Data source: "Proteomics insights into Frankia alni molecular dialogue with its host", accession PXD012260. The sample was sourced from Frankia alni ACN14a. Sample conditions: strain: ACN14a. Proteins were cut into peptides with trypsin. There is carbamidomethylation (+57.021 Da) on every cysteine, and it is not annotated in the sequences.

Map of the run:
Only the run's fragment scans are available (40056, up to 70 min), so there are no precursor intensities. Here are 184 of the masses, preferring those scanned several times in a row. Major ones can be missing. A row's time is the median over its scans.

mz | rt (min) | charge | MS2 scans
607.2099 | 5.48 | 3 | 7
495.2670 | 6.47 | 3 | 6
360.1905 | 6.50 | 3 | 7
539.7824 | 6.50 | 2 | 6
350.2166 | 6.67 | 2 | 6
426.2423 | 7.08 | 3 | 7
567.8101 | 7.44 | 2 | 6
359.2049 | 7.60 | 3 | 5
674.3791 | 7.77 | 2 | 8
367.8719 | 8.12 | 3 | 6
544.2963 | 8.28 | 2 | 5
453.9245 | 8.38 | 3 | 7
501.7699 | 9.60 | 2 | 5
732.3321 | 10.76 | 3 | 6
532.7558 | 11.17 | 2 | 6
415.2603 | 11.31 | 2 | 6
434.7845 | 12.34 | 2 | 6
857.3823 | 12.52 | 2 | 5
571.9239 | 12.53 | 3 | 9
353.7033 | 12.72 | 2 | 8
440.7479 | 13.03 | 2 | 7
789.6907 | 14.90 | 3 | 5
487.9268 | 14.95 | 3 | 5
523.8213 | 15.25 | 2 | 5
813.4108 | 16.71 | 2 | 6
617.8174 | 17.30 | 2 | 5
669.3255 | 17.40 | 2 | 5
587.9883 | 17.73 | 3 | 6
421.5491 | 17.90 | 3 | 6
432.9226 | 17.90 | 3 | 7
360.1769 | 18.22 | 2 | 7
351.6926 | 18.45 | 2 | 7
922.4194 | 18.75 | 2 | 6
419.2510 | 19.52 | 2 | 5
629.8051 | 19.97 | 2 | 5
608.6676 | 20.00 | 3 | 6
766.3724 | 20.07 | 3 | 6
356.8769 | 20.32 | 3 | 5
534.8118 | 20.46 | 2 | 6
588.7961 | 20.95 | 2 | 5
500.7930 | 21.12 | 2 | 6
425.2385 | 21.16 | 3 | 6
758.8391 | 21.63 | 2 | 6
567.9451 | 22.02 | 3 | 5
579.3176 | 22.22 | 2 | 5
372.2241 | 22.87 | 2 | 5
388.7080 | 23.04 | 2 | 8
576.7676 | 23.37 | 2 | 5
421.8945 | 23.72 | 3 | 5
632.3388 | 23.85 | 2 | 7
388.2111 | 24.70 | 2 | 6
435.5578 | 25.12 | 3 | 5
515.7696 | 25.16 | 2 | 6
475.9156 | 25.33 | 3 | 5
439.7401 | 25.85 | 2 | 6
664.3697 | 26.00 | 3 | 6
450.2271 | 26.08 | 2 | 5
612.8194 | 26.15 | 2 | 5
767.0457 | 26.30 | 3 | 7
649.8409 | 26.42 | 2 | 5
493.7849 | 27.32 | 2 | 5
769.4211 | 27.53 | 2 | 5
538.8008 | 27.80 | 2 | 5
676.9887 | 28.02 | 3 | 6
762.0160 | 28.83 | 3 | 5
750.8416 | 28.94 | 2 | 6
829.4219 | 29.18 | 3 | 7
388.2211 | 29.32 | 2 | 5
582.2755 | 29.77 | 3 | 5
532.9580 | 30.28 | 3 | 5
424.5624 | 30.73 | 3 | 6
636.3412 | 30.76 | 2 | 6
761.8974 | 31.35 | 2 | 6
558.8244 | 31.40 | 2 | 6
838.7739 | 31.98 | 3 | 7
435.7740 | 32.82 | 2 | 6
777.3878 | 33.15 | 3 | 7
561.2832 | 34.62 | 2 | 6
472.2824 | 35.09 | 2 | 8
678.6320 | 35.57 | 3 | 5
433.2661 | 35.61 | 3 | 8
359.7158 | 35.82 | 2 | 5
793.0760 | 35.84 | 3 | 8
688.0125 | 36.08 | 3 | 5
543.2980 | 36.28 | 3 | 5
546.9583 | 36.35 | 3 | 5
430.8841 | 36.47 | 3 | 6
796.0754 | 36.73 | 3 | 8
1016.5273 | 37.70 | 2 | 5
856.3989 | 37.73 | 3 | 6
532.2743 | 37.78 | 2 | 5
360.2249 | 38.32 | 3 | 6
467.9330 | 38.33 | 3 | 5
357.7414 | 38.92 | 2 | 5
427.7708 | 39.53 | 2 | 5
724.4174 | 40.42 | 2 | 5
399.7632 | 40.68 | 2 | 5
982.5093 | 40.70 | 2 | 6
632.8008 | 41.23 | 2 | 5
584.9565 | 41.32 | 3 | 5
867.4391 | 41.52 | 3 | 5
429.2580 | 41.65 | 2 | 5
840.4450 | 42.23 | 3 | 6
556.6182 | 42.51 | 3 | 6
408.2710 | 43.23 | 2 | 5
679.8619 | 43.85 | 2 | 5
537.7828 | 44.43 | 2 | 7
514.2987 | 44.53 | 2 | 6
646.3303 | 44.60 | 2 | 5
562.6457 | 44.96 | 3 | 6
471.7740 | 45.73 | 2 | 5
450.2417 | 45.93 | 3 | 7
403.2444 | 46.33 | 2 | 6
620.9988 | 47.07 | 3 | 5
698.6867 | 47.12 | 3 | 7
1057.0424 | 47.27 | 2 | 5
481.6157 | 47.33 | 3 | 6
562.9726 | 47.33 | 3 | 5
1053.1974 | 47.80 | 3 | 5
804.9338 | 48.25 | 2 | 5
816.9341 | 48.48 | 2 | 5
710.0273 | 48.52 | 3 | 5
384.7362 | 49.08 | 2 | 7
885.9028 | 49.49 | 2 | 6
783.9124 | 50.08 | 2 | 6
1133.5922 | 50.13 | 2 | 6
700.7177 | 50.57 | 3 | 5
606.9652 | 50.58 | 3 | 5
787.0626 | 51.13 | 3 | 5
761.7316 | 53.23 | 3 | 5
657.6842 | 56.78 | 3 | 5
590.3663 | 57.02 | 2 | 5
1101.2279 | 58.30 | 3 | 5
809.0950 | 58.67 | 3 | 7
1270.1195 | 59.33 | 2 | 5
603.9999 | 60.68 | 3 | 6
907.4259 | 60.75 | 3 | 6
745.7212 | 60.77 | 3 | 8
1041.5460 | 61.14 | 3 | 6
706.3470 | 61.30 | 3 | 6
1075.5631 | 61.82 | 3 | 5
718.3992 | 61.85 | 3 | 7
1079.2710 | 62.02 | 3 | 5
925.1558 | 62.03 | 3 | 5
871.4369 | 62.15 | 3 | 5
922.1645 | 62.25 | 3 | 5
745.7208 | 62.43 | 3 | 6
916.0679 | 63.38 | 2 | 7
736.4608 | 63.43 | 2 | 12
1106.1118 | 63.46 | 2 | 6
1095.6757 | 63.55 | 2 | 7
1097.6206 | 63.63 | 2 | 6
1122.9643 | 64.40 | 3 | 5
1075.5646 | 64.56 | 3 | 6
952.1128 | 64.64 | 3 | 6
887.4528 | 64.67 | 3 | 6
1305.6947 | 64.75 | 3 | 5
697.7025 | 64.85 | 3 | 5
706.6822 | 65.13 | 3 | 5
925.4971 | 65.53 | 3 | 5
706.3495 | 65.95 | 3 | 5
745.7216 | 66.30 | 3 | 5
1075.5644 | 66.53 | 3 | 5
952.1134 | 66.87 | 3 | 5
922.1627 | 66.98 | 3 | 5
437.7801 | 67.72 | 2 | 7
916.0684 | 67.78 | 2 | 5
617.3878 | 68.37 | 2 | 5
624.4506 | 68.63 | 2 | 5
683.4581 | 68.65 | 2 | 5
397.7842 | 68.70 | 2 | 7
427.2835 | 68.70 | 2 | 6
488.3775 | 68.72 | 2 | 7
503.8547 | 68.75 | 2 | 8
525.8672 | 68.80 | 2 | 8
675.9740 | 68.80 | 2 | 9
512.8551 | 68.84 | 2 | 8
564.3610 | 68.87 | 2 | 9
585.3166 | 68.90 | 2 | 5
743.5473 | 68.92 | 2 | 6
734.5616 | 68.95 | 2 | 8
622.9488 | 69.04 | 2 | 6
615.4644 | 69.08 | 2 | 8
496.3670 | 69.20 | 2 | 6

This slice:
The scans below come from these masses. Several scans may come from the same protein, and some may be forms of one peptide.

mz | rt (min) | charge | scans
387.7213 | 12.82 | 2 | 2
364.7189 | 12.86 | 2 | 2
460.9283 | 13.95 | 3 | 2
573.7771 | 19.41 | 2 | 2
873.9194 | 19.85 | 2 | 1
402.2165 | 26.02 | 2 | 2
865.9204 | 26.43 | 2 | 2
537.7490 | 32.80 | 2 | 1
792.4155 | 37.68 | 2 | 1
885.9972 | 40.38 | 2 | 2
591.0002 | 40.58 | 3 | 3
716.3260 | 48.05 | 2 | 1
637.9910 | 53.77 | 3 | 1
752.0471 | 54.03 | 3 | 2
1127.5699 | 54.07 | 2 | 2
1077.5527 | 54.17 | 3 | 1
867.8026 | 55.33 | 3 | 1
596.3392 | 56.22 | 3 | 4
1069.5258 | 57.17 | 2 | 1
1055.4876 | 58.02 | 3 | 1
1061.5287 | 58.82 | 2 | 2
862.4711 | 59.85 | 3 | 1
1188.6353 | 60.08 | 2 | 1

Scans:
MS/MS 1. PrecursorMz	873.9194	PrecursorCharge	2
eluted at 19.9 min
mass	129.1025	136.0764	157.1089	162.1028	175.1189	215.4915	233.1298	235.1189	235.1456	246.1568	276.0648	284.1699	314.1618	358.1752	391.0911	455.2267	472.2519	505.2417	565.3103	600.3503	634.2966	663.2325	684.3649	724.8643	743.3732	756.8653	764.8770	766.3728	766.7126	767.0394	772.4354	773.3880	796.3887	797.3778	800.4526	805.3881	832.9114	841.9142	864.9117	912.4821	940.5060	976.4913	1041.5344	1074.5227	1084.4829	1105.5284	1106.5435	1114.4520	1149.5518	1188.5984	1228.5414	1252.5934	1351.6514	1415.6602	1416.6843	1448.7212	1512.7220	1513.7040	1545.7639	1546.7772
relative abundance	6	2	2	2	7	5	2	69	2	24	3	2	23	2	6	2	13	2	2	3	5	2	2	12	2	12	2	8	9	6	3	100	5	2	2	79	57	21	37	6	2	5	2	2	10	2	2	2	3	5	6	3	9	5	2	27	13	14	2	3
Assignments: 175.1189 y1; 246.1568 y2; 472.2519 y4; 600.3503 y5; 772.4354 y7; 976.4913 y9; 1105.5284 y10; 1252.5934 y11; 1415.6602 y12; 1512.7220 y13; 756.8653 y13²⁺; 805.3881 y14²⁺; 235.1189 b2; 157.1089 y1-H2O; 358.1752 y3-NH3; 455.2267 y4-NH3; 684.3649 y6-NH3; 1041.5344 y10-CH4SO; 1188.5984 y11-CH4SO; 1448.7212 y13-CH4SO; 724.8643 y13-CH4SO²⁺; 1545.7639 y14-CH4SO; 773.3880 y14-CH4SO²⁺; 796.3887 y14-H2O²⁺; 314.1618 b3-H2O; 841.9142 prec-CH4SO²⁺; 864.9117 prec-H2O²⁺; 505.2417 PPYF internal; 136.0764 imm. Y; 1546.7772 y14-CH4SO iso1
Peptide: HPPYFEGM[Oxidation]ATKPEAR (confidence 99%)
From: Aconitate hydratase A (acnA, Q0RP21)

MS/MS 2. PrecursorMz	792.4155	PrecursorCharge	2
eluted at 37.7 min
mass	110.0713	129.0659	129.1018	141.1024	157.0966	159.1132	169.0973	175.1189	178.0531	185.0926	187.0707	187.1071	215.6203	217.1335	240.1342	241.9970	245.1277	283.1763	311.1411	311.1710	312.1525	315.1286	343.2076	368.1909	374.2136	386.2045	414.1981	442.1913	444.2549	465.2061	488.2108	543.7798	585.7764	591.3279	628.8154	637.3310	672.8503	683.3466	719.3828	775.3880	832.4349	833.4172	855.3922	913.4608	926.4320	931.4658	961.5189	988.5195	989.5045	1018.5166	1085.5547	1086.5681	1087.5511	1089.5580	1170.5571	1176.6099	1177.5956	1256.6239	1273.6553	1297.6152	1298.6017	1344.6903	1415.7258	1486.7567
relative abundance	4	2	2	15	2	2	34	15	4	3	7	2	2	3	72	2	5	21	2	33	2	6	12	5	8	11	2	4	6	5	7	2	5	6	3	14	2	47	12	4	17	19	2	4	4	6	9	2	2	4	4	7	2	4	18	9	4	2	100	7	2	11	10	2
Assignments: 175.1189 y1; 343.2076 y3; 444.2549 y4; 591.3279 y5; 719.3828 y6; 961.5189 y8; 1089.5580 y9; 1176.6099 y10; 1273.6553 y11; 637.3310 y11²⁺; 1344.6903 y12; 672.8503 y12²⁺; 1415.7258 y13; 1486.7567 y14; 169.0973 b2; 240.1342 b3; 311.1710 b4; 1256.6239 y11-NH3; 628.8154 y11-NH3²⁺; 141.1024 a2; 283.1763 a4; 157.0966 PS-CO internal; 185.0926 PS internal; 442.1913 PSQE internal
Peptide: PAAAPSQEIQFTPAR (confidence 99%)
From: Aconitate hydratase A (acnA, Q0RP21)

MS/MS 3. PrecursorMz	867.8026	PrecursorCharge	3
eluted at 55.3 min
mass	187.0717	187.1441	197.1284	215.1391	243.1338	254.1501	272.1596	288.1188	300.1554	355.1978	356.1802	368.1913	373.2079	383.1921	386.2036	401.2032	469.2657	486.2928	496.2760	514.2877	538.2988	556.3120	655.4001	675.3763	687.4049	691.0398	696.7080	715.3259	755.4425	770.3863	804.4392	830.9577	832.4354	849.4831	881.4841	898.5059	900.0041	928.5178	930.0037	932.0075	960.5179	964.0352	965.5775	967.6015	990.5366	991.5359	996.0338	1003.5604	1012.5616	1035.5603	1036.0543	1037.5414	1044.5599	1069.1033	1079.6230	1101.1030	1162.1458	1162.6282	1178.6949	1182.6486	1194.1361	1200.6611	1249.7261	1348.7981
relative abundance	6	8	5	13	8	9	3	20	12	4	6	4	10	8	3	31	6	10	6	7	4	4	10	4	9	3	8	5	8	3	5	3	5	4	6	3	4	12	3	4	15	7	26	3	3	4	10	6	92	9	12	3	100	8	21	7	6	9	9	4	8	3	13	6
Assignments: 687.4049 y11²⁺; 830.9577 y14²⁺; 881.4841 y15²⁺; 932.0075 y16²⁺; 960.5179 y17²⁺; 996.0338 y18²⁺; 1044.5599 y19²⁺; 1101.1030 y20²⁺; 1194.1361 y22²⁺; 215.1391 b2; 272.1596 b3; 401.2032 b4; 514.2877 b5; 898.5059 y7-NH3; 655.4001 y11-CH4SO²⁺; 849.4831 y15-CH4SO²⁺; 900.0041 y16-CH4SO²⁺; 928.5178 y17-CH4SO²⁺; 964.0352 y18-CH4SO²⁺; 1012.5616 y19-CH4SO²⁺; 1035.5603 y19-H2O²⁺; 1036.0543 y19-NH3²⁺; 1069.1033 y20-CH4SO²⁺; 197.1284 b2-H2O; 254.1501 b3-H2O; 383.1921 b4-H2O; 496.2760 b5-H2O; 187.1441 a2; 373.2079 a4; 486.2928 a5; 187.0717 GE internal; 243.1338 EL internal; 288.1188 TGE internal; 300.1554 GEL internal
Peptide: LTGELPAGTTATDM[Oxidation]VLVITEQLRR (confidence 90%)
From: Aconitate hydratase A (acnA, Q0RP21)

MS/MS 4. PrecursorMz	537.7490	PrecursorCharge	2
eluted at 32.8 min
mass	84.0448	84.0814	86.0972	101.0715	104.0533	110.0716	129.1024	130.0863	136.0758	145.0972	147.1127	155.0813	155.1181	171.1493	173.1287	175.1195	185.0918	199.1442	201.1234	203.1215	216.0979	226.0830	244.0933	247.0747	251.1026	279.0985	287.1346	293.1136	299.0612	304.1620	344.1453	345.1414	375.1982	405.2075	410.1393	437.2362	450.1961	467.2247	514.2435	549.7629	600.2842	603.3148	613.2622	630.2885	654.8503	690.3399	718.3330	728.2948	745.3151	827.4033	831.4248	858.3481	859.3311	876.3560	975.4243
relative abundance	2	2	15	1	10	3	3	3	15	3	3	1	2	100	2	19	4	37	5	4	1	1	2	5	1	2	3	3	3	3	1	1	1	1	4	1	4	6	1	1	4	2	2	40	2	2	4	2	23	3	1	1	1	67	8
Assignments: 175.1195 y1; 304.1620 y2; 467.2247 y3; 630.2885 y4; 745.3151 y5; 876.3560 y6; 975.4243 y7; 199.1442 b2; 287.1346 y2-NH3; 450.1961 y3-NH3; 613.2622 y4-NH3; 728.2948 y5-NH3; 858.3481 y6-H2O; 859.3311 y6-NH3; 171.1493 a2; 247.0747 MD internal; 251.1026 DY-CO internal; 279.0985 DY internal; 293.1136 YE internal; 410.1393 MDY internal; 84.0448 imm. E-H2O; 104.0533 imm. M; 136.0758 imm. Y
Peptide: VVMDYYER (confidence 99%)
From: Aconitate hydratase A (acnA, Q0RP21)

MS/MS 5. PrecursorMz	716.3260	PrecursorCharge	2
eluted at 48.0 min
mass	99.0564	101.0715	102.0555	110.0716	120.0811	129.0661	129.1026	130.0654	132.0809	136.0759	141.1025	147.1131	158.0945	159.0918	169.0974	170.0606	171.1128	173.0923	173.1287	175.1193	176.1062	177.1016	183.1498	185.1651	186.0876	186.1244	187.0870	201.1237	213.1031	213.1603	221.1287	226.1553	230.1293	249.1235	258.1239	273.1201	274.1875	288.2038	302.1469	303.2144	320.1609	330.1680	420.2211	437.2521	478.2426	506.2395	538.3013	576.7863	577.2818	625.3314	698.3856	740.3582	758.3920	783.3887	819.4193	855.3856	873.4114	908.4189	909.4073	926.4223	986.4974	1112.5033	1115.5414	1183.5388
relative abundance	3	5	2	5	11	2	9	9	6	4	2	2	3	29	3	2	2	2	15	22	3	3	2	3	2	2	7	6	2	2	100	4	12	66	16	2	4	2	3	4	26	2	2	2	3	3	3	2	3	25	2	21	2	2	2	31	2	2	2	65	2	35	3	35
Assignments: 175.1193 y1; 274.1875 y2; 437.2521 y3; 538.3013 y4; 625.3314 y5; 740.3582 y6; 855.3856 y7; 926.4223 y8; 1112.5033 y9; 1183.5388 y10; 249.1235 b2; 320.1609 b3; 506.2395 b4; 577.2818 b5; 158.0945 y1-NH3; 420.2211 y3-NH3; 908.4189 y8-H2O; 302.1469 b3-H2O; 221.1287 a2; 478.2426 a4; 230.1293 AW-CO internal; 258.1239 AW internal; 120.0811 imm. F; 136.0759 imm. Y; 159.0918 imm. W
Peptide: TFAWADDSTYVR (confidence 90%)
From: Aconitate hydratase A (acnA, Q0RP21)

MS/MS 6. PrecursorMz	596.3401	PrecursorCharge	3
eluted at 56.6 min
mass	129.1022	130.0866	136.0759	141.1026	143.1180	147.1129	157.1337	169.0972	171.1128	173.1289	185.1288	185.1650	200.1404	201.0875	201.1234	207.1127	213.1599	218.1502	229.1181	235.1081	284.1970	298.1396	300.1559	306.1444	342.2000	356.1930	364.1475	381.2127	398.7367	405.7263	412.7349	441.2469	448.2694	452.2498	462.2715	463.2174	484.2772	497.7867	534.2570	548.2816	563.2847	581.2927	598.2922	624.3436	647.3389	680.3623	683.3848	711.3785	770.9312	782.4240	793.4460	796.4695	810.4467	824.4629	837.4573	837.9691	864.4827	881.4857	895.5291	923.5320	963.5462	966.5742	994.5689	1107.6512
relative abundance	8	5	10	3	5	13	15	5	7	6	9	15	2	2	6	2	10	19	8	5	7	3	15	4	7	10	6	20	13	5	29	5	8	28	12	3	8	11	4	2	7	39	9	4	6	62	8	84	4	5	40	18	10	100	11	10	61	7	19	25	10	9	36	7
Assignments: 147.1129 y1; 218.1502 y2; 381.2127 y3; 452.2498 y4; 581.2927 y5; 680.3623 y6; 793.4460 y7; 864.4827 y8; 963.5462 y9; 837.4573 y16²⁺; 201.1234 b2; 711.3785 b7; 356.1930 b7²⁺; 824.4629 b8; 412.7349 b8²⁺; 923.5320 b9; 462.2715 b9²⁺; 994.5689 b10; 497.7867 b10²⁺; 1107.6512 b11; 129.1022 y1-H2O; 130.0866 y1-NH3; 200.1404 y2-H2O; 563.2847 y5-H2O; 173.1289 a2; 683.3848 a7; 796.4695 a8; 966.5742 a10; 141.1026 PA-CO internal; 143.1180 VA-CO internal; 157.1337 AL-CO internal; 169.0972 PA internal; 171.1128 VA internal; 185.1288 AL internal; 185.1650 LV-CO internal; 201.0875 AE internal; 207.1127 AY-CO internal; 213.1599 LV internal; 229.1181 VE internal; 235.1081 AY internal; 284.1970 LVA internal; 298.1396 PAE internal; 300.1559 VEA internal; 306.1444 AYA internal; 342.2000 ELV internal; 364.1475 EAY internal; 463.2174 VEAY internal; 136.0759 imm. Y
Peptide: LSGRPAELVALVEAYAK (confidence 99%)
From: Aconitate hydratase A (acnA, Q0RP21)

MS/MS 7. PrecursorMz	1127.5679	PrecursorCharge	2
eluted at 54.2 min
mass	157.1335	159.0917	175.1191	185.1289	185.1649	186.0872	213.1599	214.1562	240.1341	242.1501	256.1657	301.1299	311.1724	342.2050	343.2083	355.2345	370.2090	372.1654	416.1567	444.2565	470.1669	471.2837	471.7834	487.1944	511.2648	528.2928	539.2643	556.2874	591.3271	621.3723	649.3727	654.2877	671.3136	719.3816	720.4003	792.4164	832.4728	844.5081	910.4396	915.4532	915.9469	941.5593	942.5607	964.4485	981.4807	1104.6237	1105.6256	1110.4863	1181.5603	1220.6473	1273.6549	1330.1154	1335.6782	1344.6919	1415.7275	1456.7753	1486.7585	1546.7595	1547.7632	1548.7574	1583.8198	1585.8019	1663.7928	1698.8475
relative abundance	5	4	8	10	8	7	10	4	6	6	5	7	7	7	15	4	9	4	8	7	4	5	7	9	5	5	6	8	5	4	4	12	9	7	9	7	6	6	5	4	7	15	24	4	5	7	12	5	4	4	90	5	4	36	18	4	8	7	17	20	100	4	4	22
Against scan 2, this peptide measures about 670.30 Da heavier. Recurring here: that scan's y3, y4, y5, y6, y11, y12, y13 and y14. Moved by the same mass: that scan's b3 to 910.4396 (b9 here), b4 to 981.4807 (b10 here).
Assignments: 175.1191 y1; 343.2083 y3; 444.2565 y4; 591.3271 y5; 719.3816 y6; 832.4728 y7; 1273.6549 y11; 1344.6919 y12; 1415.7275 y13; 1486.7585 y14; 1583.8198 y15; 792.4164 y15²⁺; 1698.8475 y16; 185.1289 b2; 256.1657 b3; 370.2090 b4; 556.2874 b5; 671.3136 b6; 910.4396 b9; 981.4807 b10; 1663.7928 b16; 539.2643 b5-NH3; 654.2877 b6-NH3; 964.4485 b10-NH3; 157.1335 a2; 528.2928 a5; 186.0872 AN internal; 214.1562 IQ-CO internal; 240.1341 PAA internal; 242.1501 IQ internal; 301.1299 NW internal; 311.1724 PAAA internal; 372.1654 ANW internal; 416.1567 NWD internal; 487.1944 ANWD internal; 159.0917 imm. W
Peptide: ALANWDPAAAPSQEIQFTPAR (confidence 99%)
From: Aconitate hydratase A (acnA, Q0RP21)

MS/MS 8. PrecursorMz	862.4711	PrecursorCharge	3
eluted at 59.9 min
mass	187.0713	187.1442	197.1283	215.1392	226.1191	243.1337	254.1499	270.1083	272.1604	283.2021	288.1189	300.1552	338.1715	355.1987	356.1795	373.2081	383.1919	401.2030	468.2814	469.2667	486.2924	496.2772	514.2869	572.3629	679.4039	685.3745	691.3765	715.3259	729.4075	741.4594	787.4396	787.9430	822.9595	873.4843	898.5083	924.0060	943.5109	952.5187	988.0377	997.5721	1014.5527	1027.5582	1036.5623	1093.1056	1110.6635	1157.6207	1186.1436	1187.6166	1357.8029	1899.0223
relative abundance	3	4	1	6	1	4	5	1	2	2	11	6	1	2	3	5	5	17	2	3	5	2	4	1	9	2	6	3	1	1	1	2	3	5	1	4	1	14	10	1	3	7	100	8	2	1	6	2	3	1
Relative to scan 3, this peptide measures about 15.99 Da lighter. Shared peaks include scan 3's b2, b3, b4 and b5. Moved by the same mass, divided by the ion's charge: that scan's y11²⁺ to 679.4039, y14²⁺ to 822.9595, y15²⁺ to 873.4843, y16²⁺ to 924.0060, y17²⁺ to 952.5187.
Assignments: 572.3629 y4; 1357.8029 y11; 679.4039 y11²⁺; 787.4396 y13²⁺; 822.9595 y14²⁺; 873.4843 y15²⁺; 924.0060 y16²⁺; 952.5187 y17²⁺; 988.0377 y18²⁺; 1036.5623 y19²⁺; 1093.1056 y20²⁺; 1157.6207 y21²⁺; 1186.1436 y22²⁺; 215.1392 b2; 272.1604 b3; 401.2030 b4; 514.2869 b5; 898.5083 y7-NH3; 997.5721 y8-NH3; 1110.6635 y9-NH3; 943.5109 y17-H2O²⁺; 1027.5582 y19-H2O²⁺; 197.1283 b2-H2O; 254.1499 b3-H2O; 383.1919 b4-H2O; 496.2772 b5-H2O; 187.1442 a2; 373.2081 a4; 486.2924 a5; 187.0713 GE internal; 226.1191 PAG internal; 243.1337 EL internal; 270.1083 TGE-H2O internal; 288.1189 TGE internal; 300.1552 GEL internal; 787.9430 y13²⁺ iso1
Peptide: LTGELPAGTTATDMVLVITEQLRR (confidence 99%)
From: Aconitate hydratase A (acnA, Q0RP21)

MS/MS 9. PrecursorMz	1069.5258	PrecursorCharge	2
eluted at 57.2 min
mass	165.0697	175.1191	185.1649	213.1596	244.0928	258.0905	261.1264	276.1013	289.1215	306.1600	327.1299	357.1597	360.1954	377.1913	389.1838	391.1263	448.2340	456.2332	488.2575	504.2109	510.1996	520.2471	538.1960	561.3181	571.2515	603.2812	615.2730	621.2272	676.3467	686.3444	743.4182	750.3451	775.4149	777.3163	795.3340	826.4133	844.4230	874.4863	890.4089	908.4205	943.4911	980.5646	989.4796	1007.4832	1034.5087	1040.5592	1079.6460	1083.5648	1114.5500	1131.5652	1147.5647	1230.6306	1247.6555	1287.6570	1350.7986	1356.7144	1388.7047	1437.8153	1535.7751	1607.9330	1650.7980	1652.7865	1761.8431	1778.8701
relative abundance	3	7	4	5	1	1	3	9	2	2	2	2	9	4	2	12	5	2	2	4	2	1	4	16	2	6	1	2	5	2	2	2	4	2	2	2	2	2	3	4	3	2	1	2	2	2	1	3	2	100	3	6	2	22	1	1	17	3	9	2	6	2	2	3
Assignments: 175.1191 y1; 306.1600 y2; 448.2340 y4; 561.3181 y5; 676.3467 y6; 775.4149 y7; 874.4863 y8; 1034.5087 y9; 1131.5652 y10; 1230.6306 y11; 1287.6570 y12; 1388.7047 y13; 1535.7751 y14; 1650.7980 y15; 1778.8701 y16; 213.1596 b2; 360.1954 b3; 488.2575 b4; 603.2812 b5; 750.3451 b6; 908.4205 b8; 1007.4832 b9; 1761.8431 b16; 1114.5500 y10-NH3; 686.3444 y13-NH3²⁺; 844.4230 b8-CH4SO; 890.4089 b8-H2O; 943.4911 b9-CH4SO; 989.4796 b9-H2O; 185.1649 a2; 244.0928 QD internal; 258.0905 PC internal; 261.1264 IM[Oxidation] internal; 276.1013 M[Oxidation]Q internal; 357.1597 VPC internal; 389.1838 IM[Oxidation]Q internal; 391.1263 M[Oxidation]QD internal; 504.2109 IM[Oxidation]QD internal; 538.1960 M[Oxidation]QDF internal; 571.2515 PCVVD internal
Peptide: VIM[Oxidation]QDFTGVPCVVDLAAMR (confidence 99%)
From: Aconitate hydratase A (acnA, Q0RP21)

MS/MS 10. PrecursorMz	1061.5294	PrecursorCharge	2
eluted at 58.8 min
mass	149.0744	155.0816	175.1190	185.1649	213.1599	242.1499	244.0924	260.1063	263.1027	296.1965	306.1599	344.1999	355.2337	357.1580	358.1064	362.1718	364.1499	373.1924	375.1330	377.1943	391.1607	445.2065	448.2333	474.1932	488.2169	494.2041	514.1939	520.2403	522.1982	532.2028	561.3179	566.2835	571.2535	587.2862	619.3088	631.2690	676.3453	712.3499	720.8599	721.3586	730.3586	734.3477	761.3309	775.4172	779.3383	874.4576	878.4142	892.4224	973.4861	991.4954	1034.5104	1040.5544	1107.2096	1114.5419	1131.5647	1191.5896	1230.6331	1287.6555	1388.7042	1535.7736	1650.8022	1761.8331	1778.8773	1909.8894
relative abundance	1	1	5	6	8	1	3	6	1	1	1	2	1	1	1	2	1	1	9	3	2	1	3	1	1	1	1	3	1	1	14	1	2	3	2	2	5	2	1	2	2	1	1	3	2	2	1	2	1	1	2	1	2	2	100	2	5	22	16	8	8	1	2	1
Compared with scan 9, the neutral mass is about 15.99 Da lighter. Recurring here: that scan's y7, y9, y10, y11, y12, y13, y14 and y15. Moved by the same mass: scan 9's b3 to 344.1999, b5 to 587.2862, b6 to 734.3477, b8 to 892.4224, b9 to 991.4954.
Assignments: 175.1190 y1; 306.1599 y2; 377.1943 y3; 448.2333 y4; 561.3179 y5; 676.3453 y6; 775.4172 y7; 1034.5104 y9; 1131.5647 y10; 566.2835 y10²⁺; 1230.6331 y11; 1287.6555 y12; 1388.7042 y13; 1535.7736 y14; 1650.8022 y15; 1909.8894 y17; 213.1599 b2; 344.1999 b3; 587.2862 b5; 734.3477 b6; 892.4224 b8; 991.4954 b9; 1114.5419 y10-NH3; 1761.8331 y16-NH3; 973.4861 b9-H2O; 185.1649 a2; 244.0924 QD internal; 260.1063 MQ internal; 263.1027 DF internal; 357.1580 VPC internal; 364.1499 DFT internal; 373.1924 IMQ internal; 375.1330 MQD internal; 391.1607 QDF internal; 488.2169 IMQD internal; 522.1982 MQDF internal; 571.2535 PCVVD internal
Peptide: VIMQDFTGVPCVVDLAAMR (confidence 99%)
From: Aconitate hydratase A (acnA, Q0RP21)

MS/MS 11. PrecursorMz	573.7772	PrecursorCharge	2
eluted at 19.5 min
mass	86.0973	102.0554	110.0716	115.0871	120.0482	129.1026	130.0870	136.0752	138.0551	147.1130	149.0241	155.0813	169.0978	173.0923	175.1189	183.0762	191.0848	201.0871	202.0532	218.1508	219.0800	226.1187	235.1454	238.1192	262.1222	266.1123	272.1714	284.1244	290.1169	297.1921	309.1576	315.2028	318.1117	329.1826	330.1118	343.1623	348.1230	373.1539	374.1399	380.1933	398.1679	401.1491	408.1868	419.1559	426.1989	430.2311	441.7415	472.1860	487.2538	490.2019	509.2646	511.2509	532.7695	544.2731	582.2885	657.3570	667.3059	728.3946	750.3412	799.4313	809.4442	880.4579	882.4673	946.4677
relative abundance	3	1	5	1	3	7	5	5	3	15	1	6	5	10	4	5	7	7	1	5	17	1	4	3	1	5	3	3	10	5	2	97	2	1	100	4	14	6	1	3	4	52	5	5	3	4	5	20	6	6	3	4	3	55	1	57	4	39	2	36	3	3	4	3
Assignments: 147.1130 y1; 218.1508 y2; 315.2028 y3; 430.2311 y4; 487.2538 y5; 544.2731 y6; 657.3570 y7; 329.1826 y7²⁺; 728.3946 y8; 799.4313 y9; 946.4677 y10; 201.0871 b2; 348.1230 b3; 419.1559 b4; 490.2019 b5; 129.1026 y1-H2O; 130.0870 y1-NH3; 297.1921 y3-H2O; 882.4673 y10-CH4SO; 183.0762 b2-H2O; 284.1244 b3-CH4SO; 330.1118 b3-H2O; 401.1491 b4-H2O; 426.1989 b5-CH4SO; 472.1860 b5-H2O; 102.0554 a1; 173.0923 a2; 169.0978 PA internal; 191.0848 AM[Oxidation]-CO internal; 219.0800 AM[Oxidation] internal; 290.1169 AM[Oxidation]A internal; 343.1623 LGGD internal; 86.0973 imm. L/I
Peptide: EAM[Oxidation]AALGGDPAK (confidence 99%)
From: Aconitate hydratase A (acnA, Q0RP21)

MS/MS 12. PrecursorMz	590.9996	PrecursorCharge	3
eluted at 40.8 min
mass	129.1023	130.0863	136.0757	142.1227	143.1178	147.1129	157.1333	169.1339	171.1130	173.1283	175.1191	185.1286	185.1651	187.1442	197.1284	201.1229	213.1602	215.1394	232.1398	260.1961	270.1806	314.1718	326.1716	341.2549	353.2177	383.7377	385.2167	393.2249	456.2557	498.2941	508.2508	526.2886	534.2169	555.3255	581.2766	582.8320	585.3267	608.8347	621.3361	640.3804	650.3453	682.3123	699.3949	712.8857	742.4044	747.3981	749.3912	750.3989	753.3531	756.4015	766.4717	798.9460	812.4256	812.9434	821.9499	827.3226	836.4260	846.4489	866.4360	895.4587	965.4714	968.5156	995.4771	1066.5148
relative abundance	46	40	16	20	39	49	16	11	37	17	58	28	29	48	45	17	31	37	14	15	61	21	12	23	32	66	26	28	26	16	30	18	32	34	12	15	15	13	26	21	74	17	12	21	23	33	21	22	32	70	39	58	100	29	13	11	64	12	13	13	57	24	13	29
Assignments: 147.1129 y1; 260.1961 y2; 608.8347 y11²⁺; 385.2167 b3; 456.2557 b4; 555.3255 b5; 895.4587 b9; 526.2886 b10²⁺; 582.8320 b11²⁺; 712.8857 b13²⁺; 756.4015 b14²⁺; 812.9434 b15²⁺; 129.1023 y1-H2O; 130.0863 y1-NH3; 742.4044 y14-H2O²⁺; 798.9460 y15-H2O²⁺; 747.3981 b14-H2O²⁺; 585.3267 prec-NH3³⁺; 136.0757 imm. Y
Peptide: RLDAVPGADRLPYSLK (confidence 99%)
From: Aconitate hydratase A (acnA, Q0RP21)

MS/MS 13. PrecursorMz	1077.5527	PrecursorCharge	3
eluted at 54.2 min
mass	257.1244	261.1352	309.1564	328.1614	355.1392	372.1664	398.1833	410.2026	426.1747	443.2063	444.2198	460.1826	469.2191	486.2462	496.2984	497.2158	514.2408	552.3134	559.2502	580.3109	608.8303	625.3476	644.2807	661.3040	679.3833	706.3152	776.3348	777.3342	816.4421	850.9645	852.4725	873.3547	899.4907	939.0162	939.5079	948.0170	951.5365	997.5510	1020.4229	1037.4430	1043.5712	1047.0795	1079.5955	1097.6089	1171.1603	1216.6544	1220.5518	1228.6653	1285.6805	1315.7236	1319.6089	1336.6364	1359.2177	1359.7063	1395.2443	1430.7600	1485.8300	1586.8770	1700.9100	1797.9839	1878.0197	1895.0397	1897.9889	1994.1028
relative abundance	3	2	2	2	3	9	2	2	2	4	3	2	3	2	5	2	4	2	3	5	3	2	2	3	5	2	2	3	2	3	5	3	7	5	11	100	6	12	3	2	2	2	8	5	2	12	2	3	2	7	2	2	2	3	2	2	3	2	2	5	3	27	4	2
Assignments: 496.2984 y4; 625.3476 y5; 852.4725 y7; 951.5365 y8; 1079.5955 y9; 1216.6544 y10; 608.8303 y10²⁺; 1315.7236 y11; 1485.8300 y13; 1586.8770 y14; 1700.9100 y15; 850.9645 y15²⁺; 1797.9839 y16; 899.4907 y16²⁺; 1895.0397 y17; 948.0170 y17²⁺; 1994.1028 y18; 997.5510 y18²⁺; 1047.0795 y19²⁺; 1097.6089 y20²⁺; 1285.6805 y23²⁺; 1359.2177 y24²⁺; 372.1664 b3; 443.2063 b4; 514.2408 b5; 661.3040 b6; 776.3348 b7; 1037.4430 b9; 1336.6364 b12; 1878.0197 y17-NH3; 939.0162 y17-H2O²⁺; 939.5079 y17-NH3²⁺; 355.1392 b3-NH3; 426.1747 b4-NH3; 497.2158 b5-NH3; 644.2807 b6-NH3; 873.3547 b8-NH3; 1020.4229 b9-NH3; 1220.5518 b11-NH3; 1319.6089 b12-NH3; 486.2462 a5; 257.1244 GQA internal; 309.1564 PPN internal; 328.1614 GQAA internal; 410.2026 PPNT internal; 580.3109 PPNTGI internal
Peptide: WGQAAFDNFTVVPPNTGIVHQVNLEHLAR (confidence 99%)
From: Aconitate hydratase A (acnA, Q0RP21)

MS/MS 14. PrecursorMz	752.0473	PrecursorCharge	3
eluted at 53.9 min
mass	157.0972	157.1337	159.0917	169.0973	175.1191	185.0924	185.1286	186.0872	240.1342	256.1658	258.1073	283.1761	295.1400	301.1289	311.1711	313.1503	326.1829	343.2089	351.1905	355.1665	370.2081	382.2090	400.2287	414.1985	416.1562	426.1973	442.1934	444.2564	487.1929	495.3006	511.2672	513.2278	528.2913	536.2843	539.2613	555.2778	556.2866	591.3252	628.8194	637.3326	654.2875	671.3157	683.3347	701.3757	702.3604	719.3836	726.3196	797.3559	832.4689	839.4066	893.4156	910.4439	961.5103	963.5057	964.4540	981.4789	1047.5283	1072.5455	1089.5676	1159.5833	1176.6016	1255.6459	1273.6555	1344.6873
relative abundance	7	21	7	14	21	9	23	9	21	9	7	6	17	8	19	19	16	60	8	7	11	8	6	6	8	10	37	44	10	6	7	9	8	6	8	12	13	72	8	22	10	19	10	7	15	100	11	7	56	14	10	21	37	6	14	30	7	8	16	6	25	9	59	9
Same neutral mass as scan 7, in a different charge state and at about the same time. Recurring here: scan 7's y1, y3, y4, y5, y6, y7, y11 and y12.
Assignments: 175.1191 y1; 343.2089 y3; 444.2564 y4; 591.3252 y5; 719.3836 y6; 832.4689 y7; 961.5103 y8; 1089.5676 y9; 1176.6016 y10; 1273.6555 y11; 637.3326 y11²⁺; 1344.6873 y12; 185.1286 b2; 256.1658 b3; 370.2081 b4; 556.2866 b5; 671.3157 b6; 839.4066 b8; 910.4439 b9; 981.4789 b10; 326.1829 y3-NH3; 701.3757 y6-H2O; 702.3604 y6-NH3; 351.1905 y6-H2O²⁺; 1072.5455 y9-NH3; 536.2843 y9-H2O²⁺; 1159.5833 y10-NH3; 1255.6459 y11-H2O; 628.8194 y11-NH3²⁺; 539.2613 b5-NH3; 654.2875 b6-NH3; 893.4156 b9-NH3; 964.4540 b10-NH3; 157.1337 a2; 528.2913 a5; 157.0972 PS-CO internal; 169.0973 PA internal; 185.0924 PS internal; 186.0872 AN internal; 240.1342 PAA internal; 258.1073 QE internal; 295.1400 PSQ-H2O internal; 301.1289 NW internal; 311.1711 PAAA internal; 313.1503 PSQ internal; 416.1562 NWD internal; 442.1934 PSQE internal; 487.1929 ANWD internal; 555.2778 PSQEI internal; 683.3347 PSQEIQ internal; 159.0917 imm. W
Peptide: ALANWDPAAAPSQEIQFTPAR (confidence 99%)
From: Aconitate hydratase A (acnA, Q0RP21)

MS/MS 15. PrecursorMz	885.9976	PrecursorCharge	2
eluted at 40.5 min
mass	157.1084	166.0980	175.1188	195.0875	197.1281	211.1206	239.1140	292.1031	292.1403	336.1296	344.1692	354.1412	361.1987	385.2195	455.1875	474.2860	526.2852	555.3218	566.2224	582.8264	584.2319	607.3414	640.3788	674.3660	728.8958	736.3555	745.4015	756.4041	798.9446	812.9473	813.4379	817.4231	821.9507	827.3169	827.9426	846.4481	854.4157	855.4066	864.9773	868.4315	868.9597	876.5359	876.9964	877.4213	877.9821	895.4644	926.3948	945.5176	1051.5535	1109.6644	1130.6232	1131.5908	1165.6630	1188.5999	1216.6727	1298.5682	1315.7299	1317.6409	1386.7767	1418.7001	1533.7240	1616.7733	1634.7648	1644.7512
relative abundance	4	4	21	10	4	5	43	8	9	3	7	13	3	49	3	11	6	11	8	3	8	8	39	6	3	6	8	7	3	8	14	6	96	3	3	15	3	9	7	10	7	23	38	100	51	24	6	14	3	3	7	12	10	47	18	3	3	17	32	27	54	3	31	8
The same neutral mass as scan 12, at another charge and at about the same time. Shared peaks include scan 12's b3, b5, b9, b10²⁺, b11²⁺, b14²⁺ and b15²⁺.
Assignments: 607.3414 y5; 876.5359 y7; 1216.6727 y11; 1315.7299 y12; 1386.7767 y13; 385.2195 b3; 555.3218 b5; 895.4644 b9; 1051.5535 b10; 526.2852 b10²⁺; 582.8264 b11²⁺; 756.4041 b14²⁺; 812.9473 b15²⁺; 798.9446 y15-H2O²⁺; 876.9964 prec-H2O²⁺
Peptide: RLDAVPGADRLPYSLK (confidence 99%)
From: Aconitate hydratase A (acnA, Q0RP21)

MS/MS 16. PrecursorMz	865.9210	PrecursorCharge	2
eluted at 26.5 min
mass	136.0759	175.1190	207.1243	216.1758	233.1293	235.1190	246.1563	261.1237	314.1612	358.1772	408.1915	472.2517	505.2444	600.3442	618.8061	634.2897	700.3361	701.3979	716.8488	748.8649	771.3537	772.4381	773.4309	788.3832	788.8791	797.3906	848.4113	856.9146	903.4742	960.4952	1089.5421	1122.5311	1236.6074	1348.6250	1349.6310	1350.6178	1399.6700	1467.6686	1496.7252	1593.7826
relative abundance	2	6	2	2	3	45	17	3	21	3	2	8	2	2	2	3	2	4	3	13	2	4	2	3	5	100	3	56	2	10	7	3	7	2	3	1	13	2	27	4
Compared with scan 1, the neutral mass is about 16.00 Da lighter. The peaks in common include scan 1's b2, y1, y2, y4, y5 and y7. Shifted by that mass: that scan's y9 to 960.4952, y10 to 1089.5421, y11 to 1236.6074, y12 to 1399.6700, y13 to 1496.7252.
Assignments: 175.1190 y1; 246.1563 y2; 472.2517 y4; 600.3442 y5; 701.3979 y6; 772.4381 y7; 903.4742 y8; 960.4952 y9; 1089.5421 y10; 1236.6074 y11; 618.8061 y11²⁺; 1399.6700 y12; 700.3361 y12²⁺; 1496.7252 y13; 748.8649 y13²⁺; 1593.7826 y14; 797.3906 y14²⁺; 235.1190 b2; 771.3537 b6; 358.1772 y3-NH3; 788.3832 y14-H2O²⁺; 788.8791 y14-NH3²⁺; 314.1612 b3-H2O; 1467.6686 b13-H2O; 207.1243 a2; 856.9146 prec-H2O²⁺; 233.1293 PY-CO internal; 261.1237 PY internal; 408.1915 PYF internal; 505.2444 PPYF internal; 634.2897 PPYFE internal; 136.0759 imm. Y
Peptide: HPPYFEGMATKPEAR (confidence 99%)
From: Aconitate hydratase A (acnA, Q0RP21)

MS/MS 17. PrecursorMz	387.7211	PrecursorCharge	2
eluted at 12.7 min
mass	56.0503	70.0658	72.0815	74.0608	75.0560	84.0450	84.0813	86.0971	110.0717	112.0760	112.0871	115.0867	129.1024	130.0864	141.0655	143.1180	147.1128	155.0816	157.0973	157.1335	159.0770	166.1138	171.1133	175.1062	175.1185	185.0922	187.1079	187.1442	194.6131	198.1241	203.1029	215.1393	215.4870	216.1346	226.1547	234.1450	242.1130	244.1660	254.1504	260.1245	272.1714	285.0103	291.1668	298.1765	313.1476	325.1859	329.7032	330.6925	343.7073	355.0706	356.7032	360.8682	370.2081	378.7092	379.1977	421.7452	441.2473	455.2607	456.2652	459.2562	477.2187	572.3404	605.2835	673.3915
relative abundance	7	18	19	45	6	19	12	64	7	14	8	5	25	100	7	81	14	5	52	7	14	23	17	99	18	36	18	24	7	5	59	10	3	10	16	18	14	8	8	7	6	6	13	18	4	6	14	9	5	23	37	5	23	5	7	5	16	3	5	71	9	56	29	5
Assignments: 147.1128 y1; 234.1450 y2; 291.1668 y3; 194.6131 y4²⁺; 459.2562 y5; 572.3404 y6; 673.3915 y7; 203.1029 b2; 129.1024 y1-H2O; 130.0864 y1-NH3; 216.1346 y2-H2O; 370.2081 y4-H2O; 441.2473 y5-H2O; 185.0922 b2-H2O; 298.1765 b3-H2O; 74.0608 a1; 175.1062 a2; 155.0816 PG internal; 187.1442 TL-CO internal; 215.1393 TL internal; 242.1130 PGS internal; 70.0658 imm. P; 84.0813 imm. K-NH3; 86.0971 imm. L/I
Peptide: TTLAPGSK (confidence 99%)
From: Aconitate hydratase A (acnA, Q0RP21)

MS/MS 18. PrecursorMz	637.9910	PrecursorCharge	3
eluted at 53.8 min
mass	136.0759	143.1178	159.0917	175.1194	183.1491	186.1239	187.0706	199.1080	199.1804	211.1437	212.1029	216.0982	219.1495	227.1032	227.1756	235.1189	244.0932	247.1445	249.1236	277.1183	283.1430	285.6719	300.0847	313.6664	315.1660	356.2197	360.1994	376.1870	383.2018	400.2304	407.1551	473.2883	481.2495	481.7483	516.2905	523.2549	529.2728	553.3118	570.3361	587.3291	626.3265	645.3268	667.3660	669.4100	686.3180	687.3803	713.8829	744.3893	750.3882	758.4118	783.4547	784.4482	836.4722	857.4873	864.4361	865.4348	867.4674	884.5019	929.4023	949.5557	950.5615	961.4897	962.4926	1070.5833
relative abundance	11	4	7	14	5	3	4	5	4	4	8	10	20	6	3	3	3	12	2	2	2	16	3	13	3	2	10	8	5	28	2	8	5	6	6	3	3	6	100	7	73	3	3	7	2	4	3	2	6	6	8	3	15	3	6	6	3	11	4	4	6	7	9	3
Assignments: 175.1194 y1; 360.1994 y3; 473.2883 y4; 570.3361 y5; 285.6719 y5²⁺; 669.4100 y6; 783.4547 y7; 884.5019 y8; 247.1445 b2; 376.1870 b3; 523.2549 b4; 686.3180 b5; 929.4023 b8; 553.3118 y5-NH3; 867.4674 y8-NH3; 219.1495 a2; 183.1491 PL-CO internal; 187.0706 GE internal; 211.1437 PL internal; 216.0982 TN internal; 244.0932 GEG internal; 249.1236 EF-CO internal; 277.1183 EF internal; 315.1660 VTN internal; 407.1551 YGEG internal; 136.0759 imm. Y
Peptide: FVEFYGEGVTNVPLANR (confidence 99%)
From: Aconitate hydratase A (acnA, Q0RP21)
Likely also present: KGIGFYLGLPNYANNLR/3 at m/z 637.35, with 186.1239 b2; 516.2905 y4; 587.3291 y5; 750.3882 y6; 836.4722 b8; 864.4361 y7; 949.5557 b9; 961.4897 y8

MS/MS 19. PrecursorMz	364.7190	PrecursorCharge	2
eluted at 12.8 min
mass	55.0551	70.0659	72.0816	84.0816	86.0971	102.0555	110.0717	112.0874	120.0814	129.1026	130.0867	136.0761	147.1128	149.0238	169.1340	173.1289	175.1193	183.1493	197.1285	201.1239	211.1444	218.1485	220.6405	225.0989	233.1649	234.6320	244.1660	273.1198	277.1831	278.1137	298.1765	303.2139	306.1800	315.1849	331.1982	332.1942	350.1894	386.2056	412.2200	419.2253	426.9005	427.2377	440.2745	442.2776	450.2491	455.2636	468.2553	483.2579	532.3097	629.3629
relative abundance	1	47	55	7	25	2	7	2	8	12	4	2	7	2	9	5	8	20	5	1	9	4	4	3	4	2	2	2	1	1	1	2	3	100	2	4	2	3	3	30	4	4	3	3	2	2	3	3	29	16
Assignments: 147.1128 y1; 218.1485 y2; 332.1942 y3; 419.2253 y4; 532.3097 y5; 629.3629 y6; 315.1849 y6²⁺; 197.1285 b2; 129.1026 y1-H2O; 130.0867 y1-NH3; 201.1239 y2-NH3; 306.1800 y6-H2O²⁺; 169.1340 a2; 183.1493 PL-CO internal; 211.1444 PL internal; 273.1198 SNA internal; 298.1765 PLS internal; 386.2056 LSNA internal; 412.2200 PLSN internal; 483.2579 PLSNA internal; 70.0659 imm. P; 72.0816 imm. V; 84.0816 imm. K-NH3; 86.0971 imm. L/I
Peptide: VPLSNAK (confidence 99%)
From: Aconitate hydratase A (acnA, Q0RP21)

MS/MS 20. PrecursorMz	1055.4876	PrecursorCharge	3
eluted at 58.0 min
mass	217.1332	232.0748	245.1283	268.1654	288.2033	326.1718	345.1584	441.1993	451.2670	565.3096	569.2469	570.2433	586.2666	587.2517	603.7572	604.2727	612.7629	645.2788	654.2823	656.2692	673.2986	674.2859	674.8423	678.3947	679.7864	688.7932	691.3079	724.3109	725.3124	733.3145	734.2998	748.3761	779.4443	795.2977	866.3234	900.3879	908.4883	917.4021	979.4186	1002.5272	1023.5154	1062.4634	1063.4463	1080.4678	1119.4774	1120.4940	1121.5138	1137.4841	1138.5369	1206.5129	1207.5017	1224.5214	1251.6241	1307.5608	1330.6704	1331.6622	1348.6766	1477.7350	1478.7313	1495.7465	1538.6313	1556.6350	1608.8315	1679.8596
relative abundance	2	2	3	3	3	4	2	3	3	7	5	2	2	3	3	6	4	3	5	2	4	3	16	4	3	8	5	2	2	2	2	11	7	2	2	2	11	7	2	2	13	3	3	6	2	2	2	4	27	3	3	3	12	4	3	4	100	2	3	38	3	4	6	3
Assignments: 288.2033 y2; 451.2670 y3; 565.3096 y4; 678.3947 y5; 779.4443 y6; 908.4883 y7; 1023.5154 y8; 1138.5369 y9; 1251.6241 y10; 1348.6766 y11; 674.8423 y11²⁺; 1495.7465 y12; 748.3761 y12²⁺; 1608.8315 y13; 1679.8596 y14; 604.2727 b6; 691.3079 b7; 917.4021 b9; 1080.4678 b10; 1137.4841 b11; 1224.5214 b12; 1556.6350 b15; 1121.5138 y9-NH3; 1330.6704 y11-H2O; 1477.7350 y12-H2O; 1478.7313 y12-NH3; 268.1654 b3-H2O; 586.2666 b6-H2O; 587.2517 b6-NH3; 673.2986 b7-H2O; 674.2859 b7-NH3; 1062.4634 b10-H2O; 1063.4463 b10-NH3; 1119.4774 b11-H2O; 1206.5129 b12-H2O; 1207.5017 b12-NH3; 1307.5608 b13-H2O; 1538.6313 b15-H2O; 217.1332 FP-CO internal; 232.0748 CA internal; 245.1283 FP internal; 326.1718 PID internal; 345.1584 CAI internal; 441.1993 PIDD internal; 570.2433 PIDDE internal; 1331.6622 y11-H2O iso1
Peptide: ATIGNM[Oxidation]SPEYGSTCAIFPIDDETLNYLR (confidence 99%)
From: Aconitate hydratase A (acnA, Q0RP21)

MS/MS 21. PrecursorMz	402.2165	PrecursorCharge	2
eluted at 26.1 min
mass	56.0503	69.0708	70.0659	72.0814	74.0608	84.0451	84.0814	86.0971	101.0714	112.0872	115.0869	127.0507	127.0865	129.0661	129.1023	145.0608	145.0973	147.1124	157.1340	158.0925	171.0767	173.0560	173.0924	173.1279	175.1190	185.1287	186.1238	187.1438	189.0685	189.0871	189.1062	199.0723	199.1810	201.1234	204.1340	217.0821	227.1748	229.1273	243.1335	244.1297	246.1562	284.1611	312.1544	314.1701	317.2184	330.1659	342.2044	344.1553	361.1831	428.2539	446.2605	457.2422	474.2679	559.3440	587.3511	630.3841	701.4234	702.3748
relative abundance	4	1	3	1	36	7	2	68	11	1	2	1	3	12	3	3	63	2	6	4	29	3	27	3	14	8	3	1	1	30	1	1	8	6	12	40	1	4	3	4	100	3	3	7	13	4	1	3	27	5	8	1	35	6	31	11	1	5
Assignments: 175.1190 y1; 246.1562 y2; 361.1831 y3; 474.2679 y4; 587.3511 y5; 702.3748 y6; 217.0821 b2; 330.1659 b3; 158.0925 y1-NH3; 229.1273 y2-NH3; 344.1553 y3-NH3; 457.2422 y4-NH3; 199.0723 b2-H2O; 312.1544 b3-H2O; 74.0608 a1; 189.0871 a2; 199.1810 II-CO internal; 227.1748 II internal; 342.2044 DII internal; 86.0971 imm. L/I; 112.0872 imm. R-NH3
Peptide: TDIIDAR (confidence 99%)
From: Aconitate hydratase A (acnA, Q0RP21)
Likely also present: TAAIELGK/2 at m/z 401.74, with 147.1124 y1; 173.0924 b2; 204.1340 y2; 244.1297 b3; 317.2184 y3; 446.2605 y4; 559.3440 y5; 630.3841 y6; 701.4234 y7

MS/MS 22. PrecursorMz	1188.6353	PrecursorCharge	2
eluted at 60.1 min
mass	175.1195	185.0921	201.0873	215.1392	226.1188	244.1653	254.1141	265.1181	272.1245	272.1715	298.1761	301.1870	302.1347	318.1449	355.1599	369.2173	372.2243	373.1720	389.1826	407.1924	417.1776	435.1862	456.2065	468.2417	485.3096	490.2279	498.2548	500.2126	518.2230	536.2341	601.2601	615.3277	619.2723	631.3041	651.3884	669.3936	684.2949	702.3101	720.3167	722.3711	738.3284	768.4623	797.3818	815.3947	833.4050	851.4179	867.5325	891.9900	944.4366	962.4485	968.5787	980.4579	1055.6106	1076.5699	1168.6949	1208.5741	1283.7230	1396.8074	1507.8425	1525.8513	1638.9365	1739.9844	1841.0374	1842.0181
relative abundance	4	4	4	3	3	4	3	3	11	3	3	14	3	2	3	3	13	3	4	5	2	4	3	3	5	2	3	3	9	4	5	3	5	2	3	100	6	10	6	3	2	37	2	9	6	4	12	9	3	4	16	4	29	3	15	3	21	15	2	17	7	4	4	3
Assignments: 244.1653 y2; 301.1870 y3; 372.2243 y4; 485.3096 y5; 669.3936 y7; 768.4623 y8; 867.5325 y9; 968.5787 y10; 1055.6106 y11; 1168.6949 y12; 1283.7230 y13; 1396.8074 y14; 1525.8513 y15; 1638.9365 y16; 1739.9844 y17; 1841.0374 y18; 201.0873 b2; 272.1245 b3; 435.1862 b4; 536.2341 b5; 738.3284 b7; 851.4179 b8; 980.4579 b9; 1208.5741 b11; 651.3884 y7-H2O; 1507.8425 y15-H2O; 254.1141 b3-H2O; 417.1776 b4-H2O; 518.2230 b5-H2O; 619.2723 b6-H2O; 720.3167 b7-H2O; 833.4050 b8-H2O; 962.4485 b9-H2O; 407.1924 a4; 185.0921 PS internal; 215.1392 TL internal; 226.1188 AGP internal; 265.1181 YT internal; 298.1761 PSL internal
Peptide: EAAYTTTLELDLSTVVPSLAGPK (confidence 99%)
From: Aconitate hydratase A (acnA, Q0RP21)

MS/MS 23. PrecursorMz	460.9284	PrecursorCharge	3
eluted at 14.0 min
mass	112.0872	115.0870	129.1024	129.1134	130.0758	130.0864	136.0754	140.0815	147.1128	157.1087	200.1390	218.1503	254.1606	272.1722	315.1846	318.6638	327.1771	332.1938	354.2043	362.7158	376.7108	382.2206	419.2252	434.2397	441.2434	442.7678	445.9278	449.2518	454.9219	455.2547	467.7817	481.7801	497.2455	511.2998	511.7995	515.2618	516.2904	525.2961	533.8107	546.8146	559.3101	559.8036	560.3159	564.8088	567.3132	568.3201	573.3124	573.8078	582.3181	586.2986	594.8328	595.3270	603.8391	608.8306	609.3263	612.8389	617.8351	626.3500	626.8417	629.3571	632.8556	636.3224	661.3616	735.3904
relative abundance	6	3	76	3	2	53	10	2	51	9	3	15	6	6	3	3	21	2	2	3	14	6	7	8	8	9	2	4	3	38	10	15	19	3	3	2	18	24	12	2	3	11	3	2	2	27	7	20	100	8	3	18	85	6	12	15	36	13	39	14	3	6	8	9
Compared with scan 19, this peptide measures about 652.34 Da heavier. The peaks in common include that scan's y1, y2, y3, y4, y6 and y6²⁺.
Assignments: 147.1128 y1; 218.1503 y2; 332.1938 y3; 419.2252 y4; 629.3571 y6; 315.1846 y6²⁺; 442.7678 y8²⁺; 612.8389 y11²⁺; 254.1606 b2; 382.2206 b3; 497.2455 b4; 327.1771 b5²⁺; 376.7108 b6²⁺; 481.7801 b8²⁺; 525.2961 b9²⁺; 582.3181 b10²⁺; 617.8351 b11²⁺; 129.1024 y1-H2O; 130.0864 y1-NH3; 200.1390 y2-H2O; 603.8391 y11-H2O²⁺; 636.3224 b5-NH3; 318.6638 b5-NH3²⁺; 735.3904 b6-NH3; 516.2904 b9-H2O²⁺; 573.3124 b10-H2O²⁺; 573.8078 b10-NH3²⁺; 608.8306 b11-H2O²⁺; 609.3263 b11-NH3²⁺; 129.1134 a1; 454.9219 prec-H2O³⁺; 455.2547 prec-NH3³⁺; 112.0872 imm. R-NH3
Peptide: RPQDRVPLSNAK (confidence 99%)
From: Aconitate hydratase A (acnA, Q0RP21)

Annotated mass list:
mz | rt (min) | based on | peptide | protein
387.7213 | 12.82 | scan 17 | TTLAPGSK | acnA
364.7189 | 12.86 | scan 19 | VPLSNAK | acnA
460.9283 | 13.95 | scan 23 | RPQDRVPLSNAK | acnA
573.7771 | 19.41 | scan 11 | EAM[Oxidation]AALGGDPAK | acnA
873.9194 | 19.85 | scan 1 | HPPYFEGM[Oxidation]ATKPEAR | acnA
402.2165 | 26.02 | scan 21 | TDIIDAR | acnA
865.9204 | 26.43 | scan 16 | HPPYFEGMATKPEAR | acnA
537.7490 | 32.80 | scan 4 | VVMDYYER | acnA
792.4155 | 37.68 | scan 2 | PAAAPSQEIQFTPAR | acnA
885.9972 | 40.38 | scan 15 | RLDAVPGADRLPYSLK | acnA
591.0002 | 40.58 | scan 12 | RLDAVPGADRLPYSLK | acnA
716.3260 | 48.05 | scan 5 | TFAWADDSTYVR | acnA
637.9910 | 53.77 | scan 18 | FVEFYGEGVTNVPLANR | acnA
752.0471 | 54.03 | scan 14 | ALANWDPAAAPSQEIQFTPAR | acnA
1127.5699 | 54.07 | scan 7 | ALANWDPAAAPSQEIQFTPAR | acnA
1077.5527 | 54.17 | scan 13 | WGQAAFDNFTVVPPNTGIVHQVNLEHLAR | acnA
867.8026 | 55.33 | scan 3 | LTGELPAGTTATDM[Oxidation]VLVITEQLRR | acnA
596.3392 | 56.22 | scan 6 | LSGRPAELVALVEAYAK | acnA
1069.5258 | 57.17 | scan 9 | VIM[Oxidation]QDFTGVPCVVDLAAMR | acnA
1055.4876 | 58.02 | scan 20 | ATIGNM[Oxidation]SPEYGSTCAIFPIDDETLNYLR | acnA
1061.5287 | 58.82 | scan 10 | VIMQDFTGVPCVVDLAAMR | acnA
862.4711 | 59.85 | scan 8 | LTGELPAGTTATDMVLVITEQLRR | acnA
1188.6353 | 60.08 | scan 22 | EAAYTTTLELDLSTVVPSLAGPK | acnA

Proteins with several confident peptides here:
- Scans 1, 2, 3, 4, 5, 6, 7, 8, 9, 10, 11, 12, 13, 14, 15, 16, 17, 18, 19, 20, 21, 22 and 23: 18 peptides of Aconitate hydratase A (acnA, Q0RP21). These scans cover residues 21-36, 58-109, 155-183, 247-270, 277-338, 349-383, 504-519 and 671-704 of its 927 residues.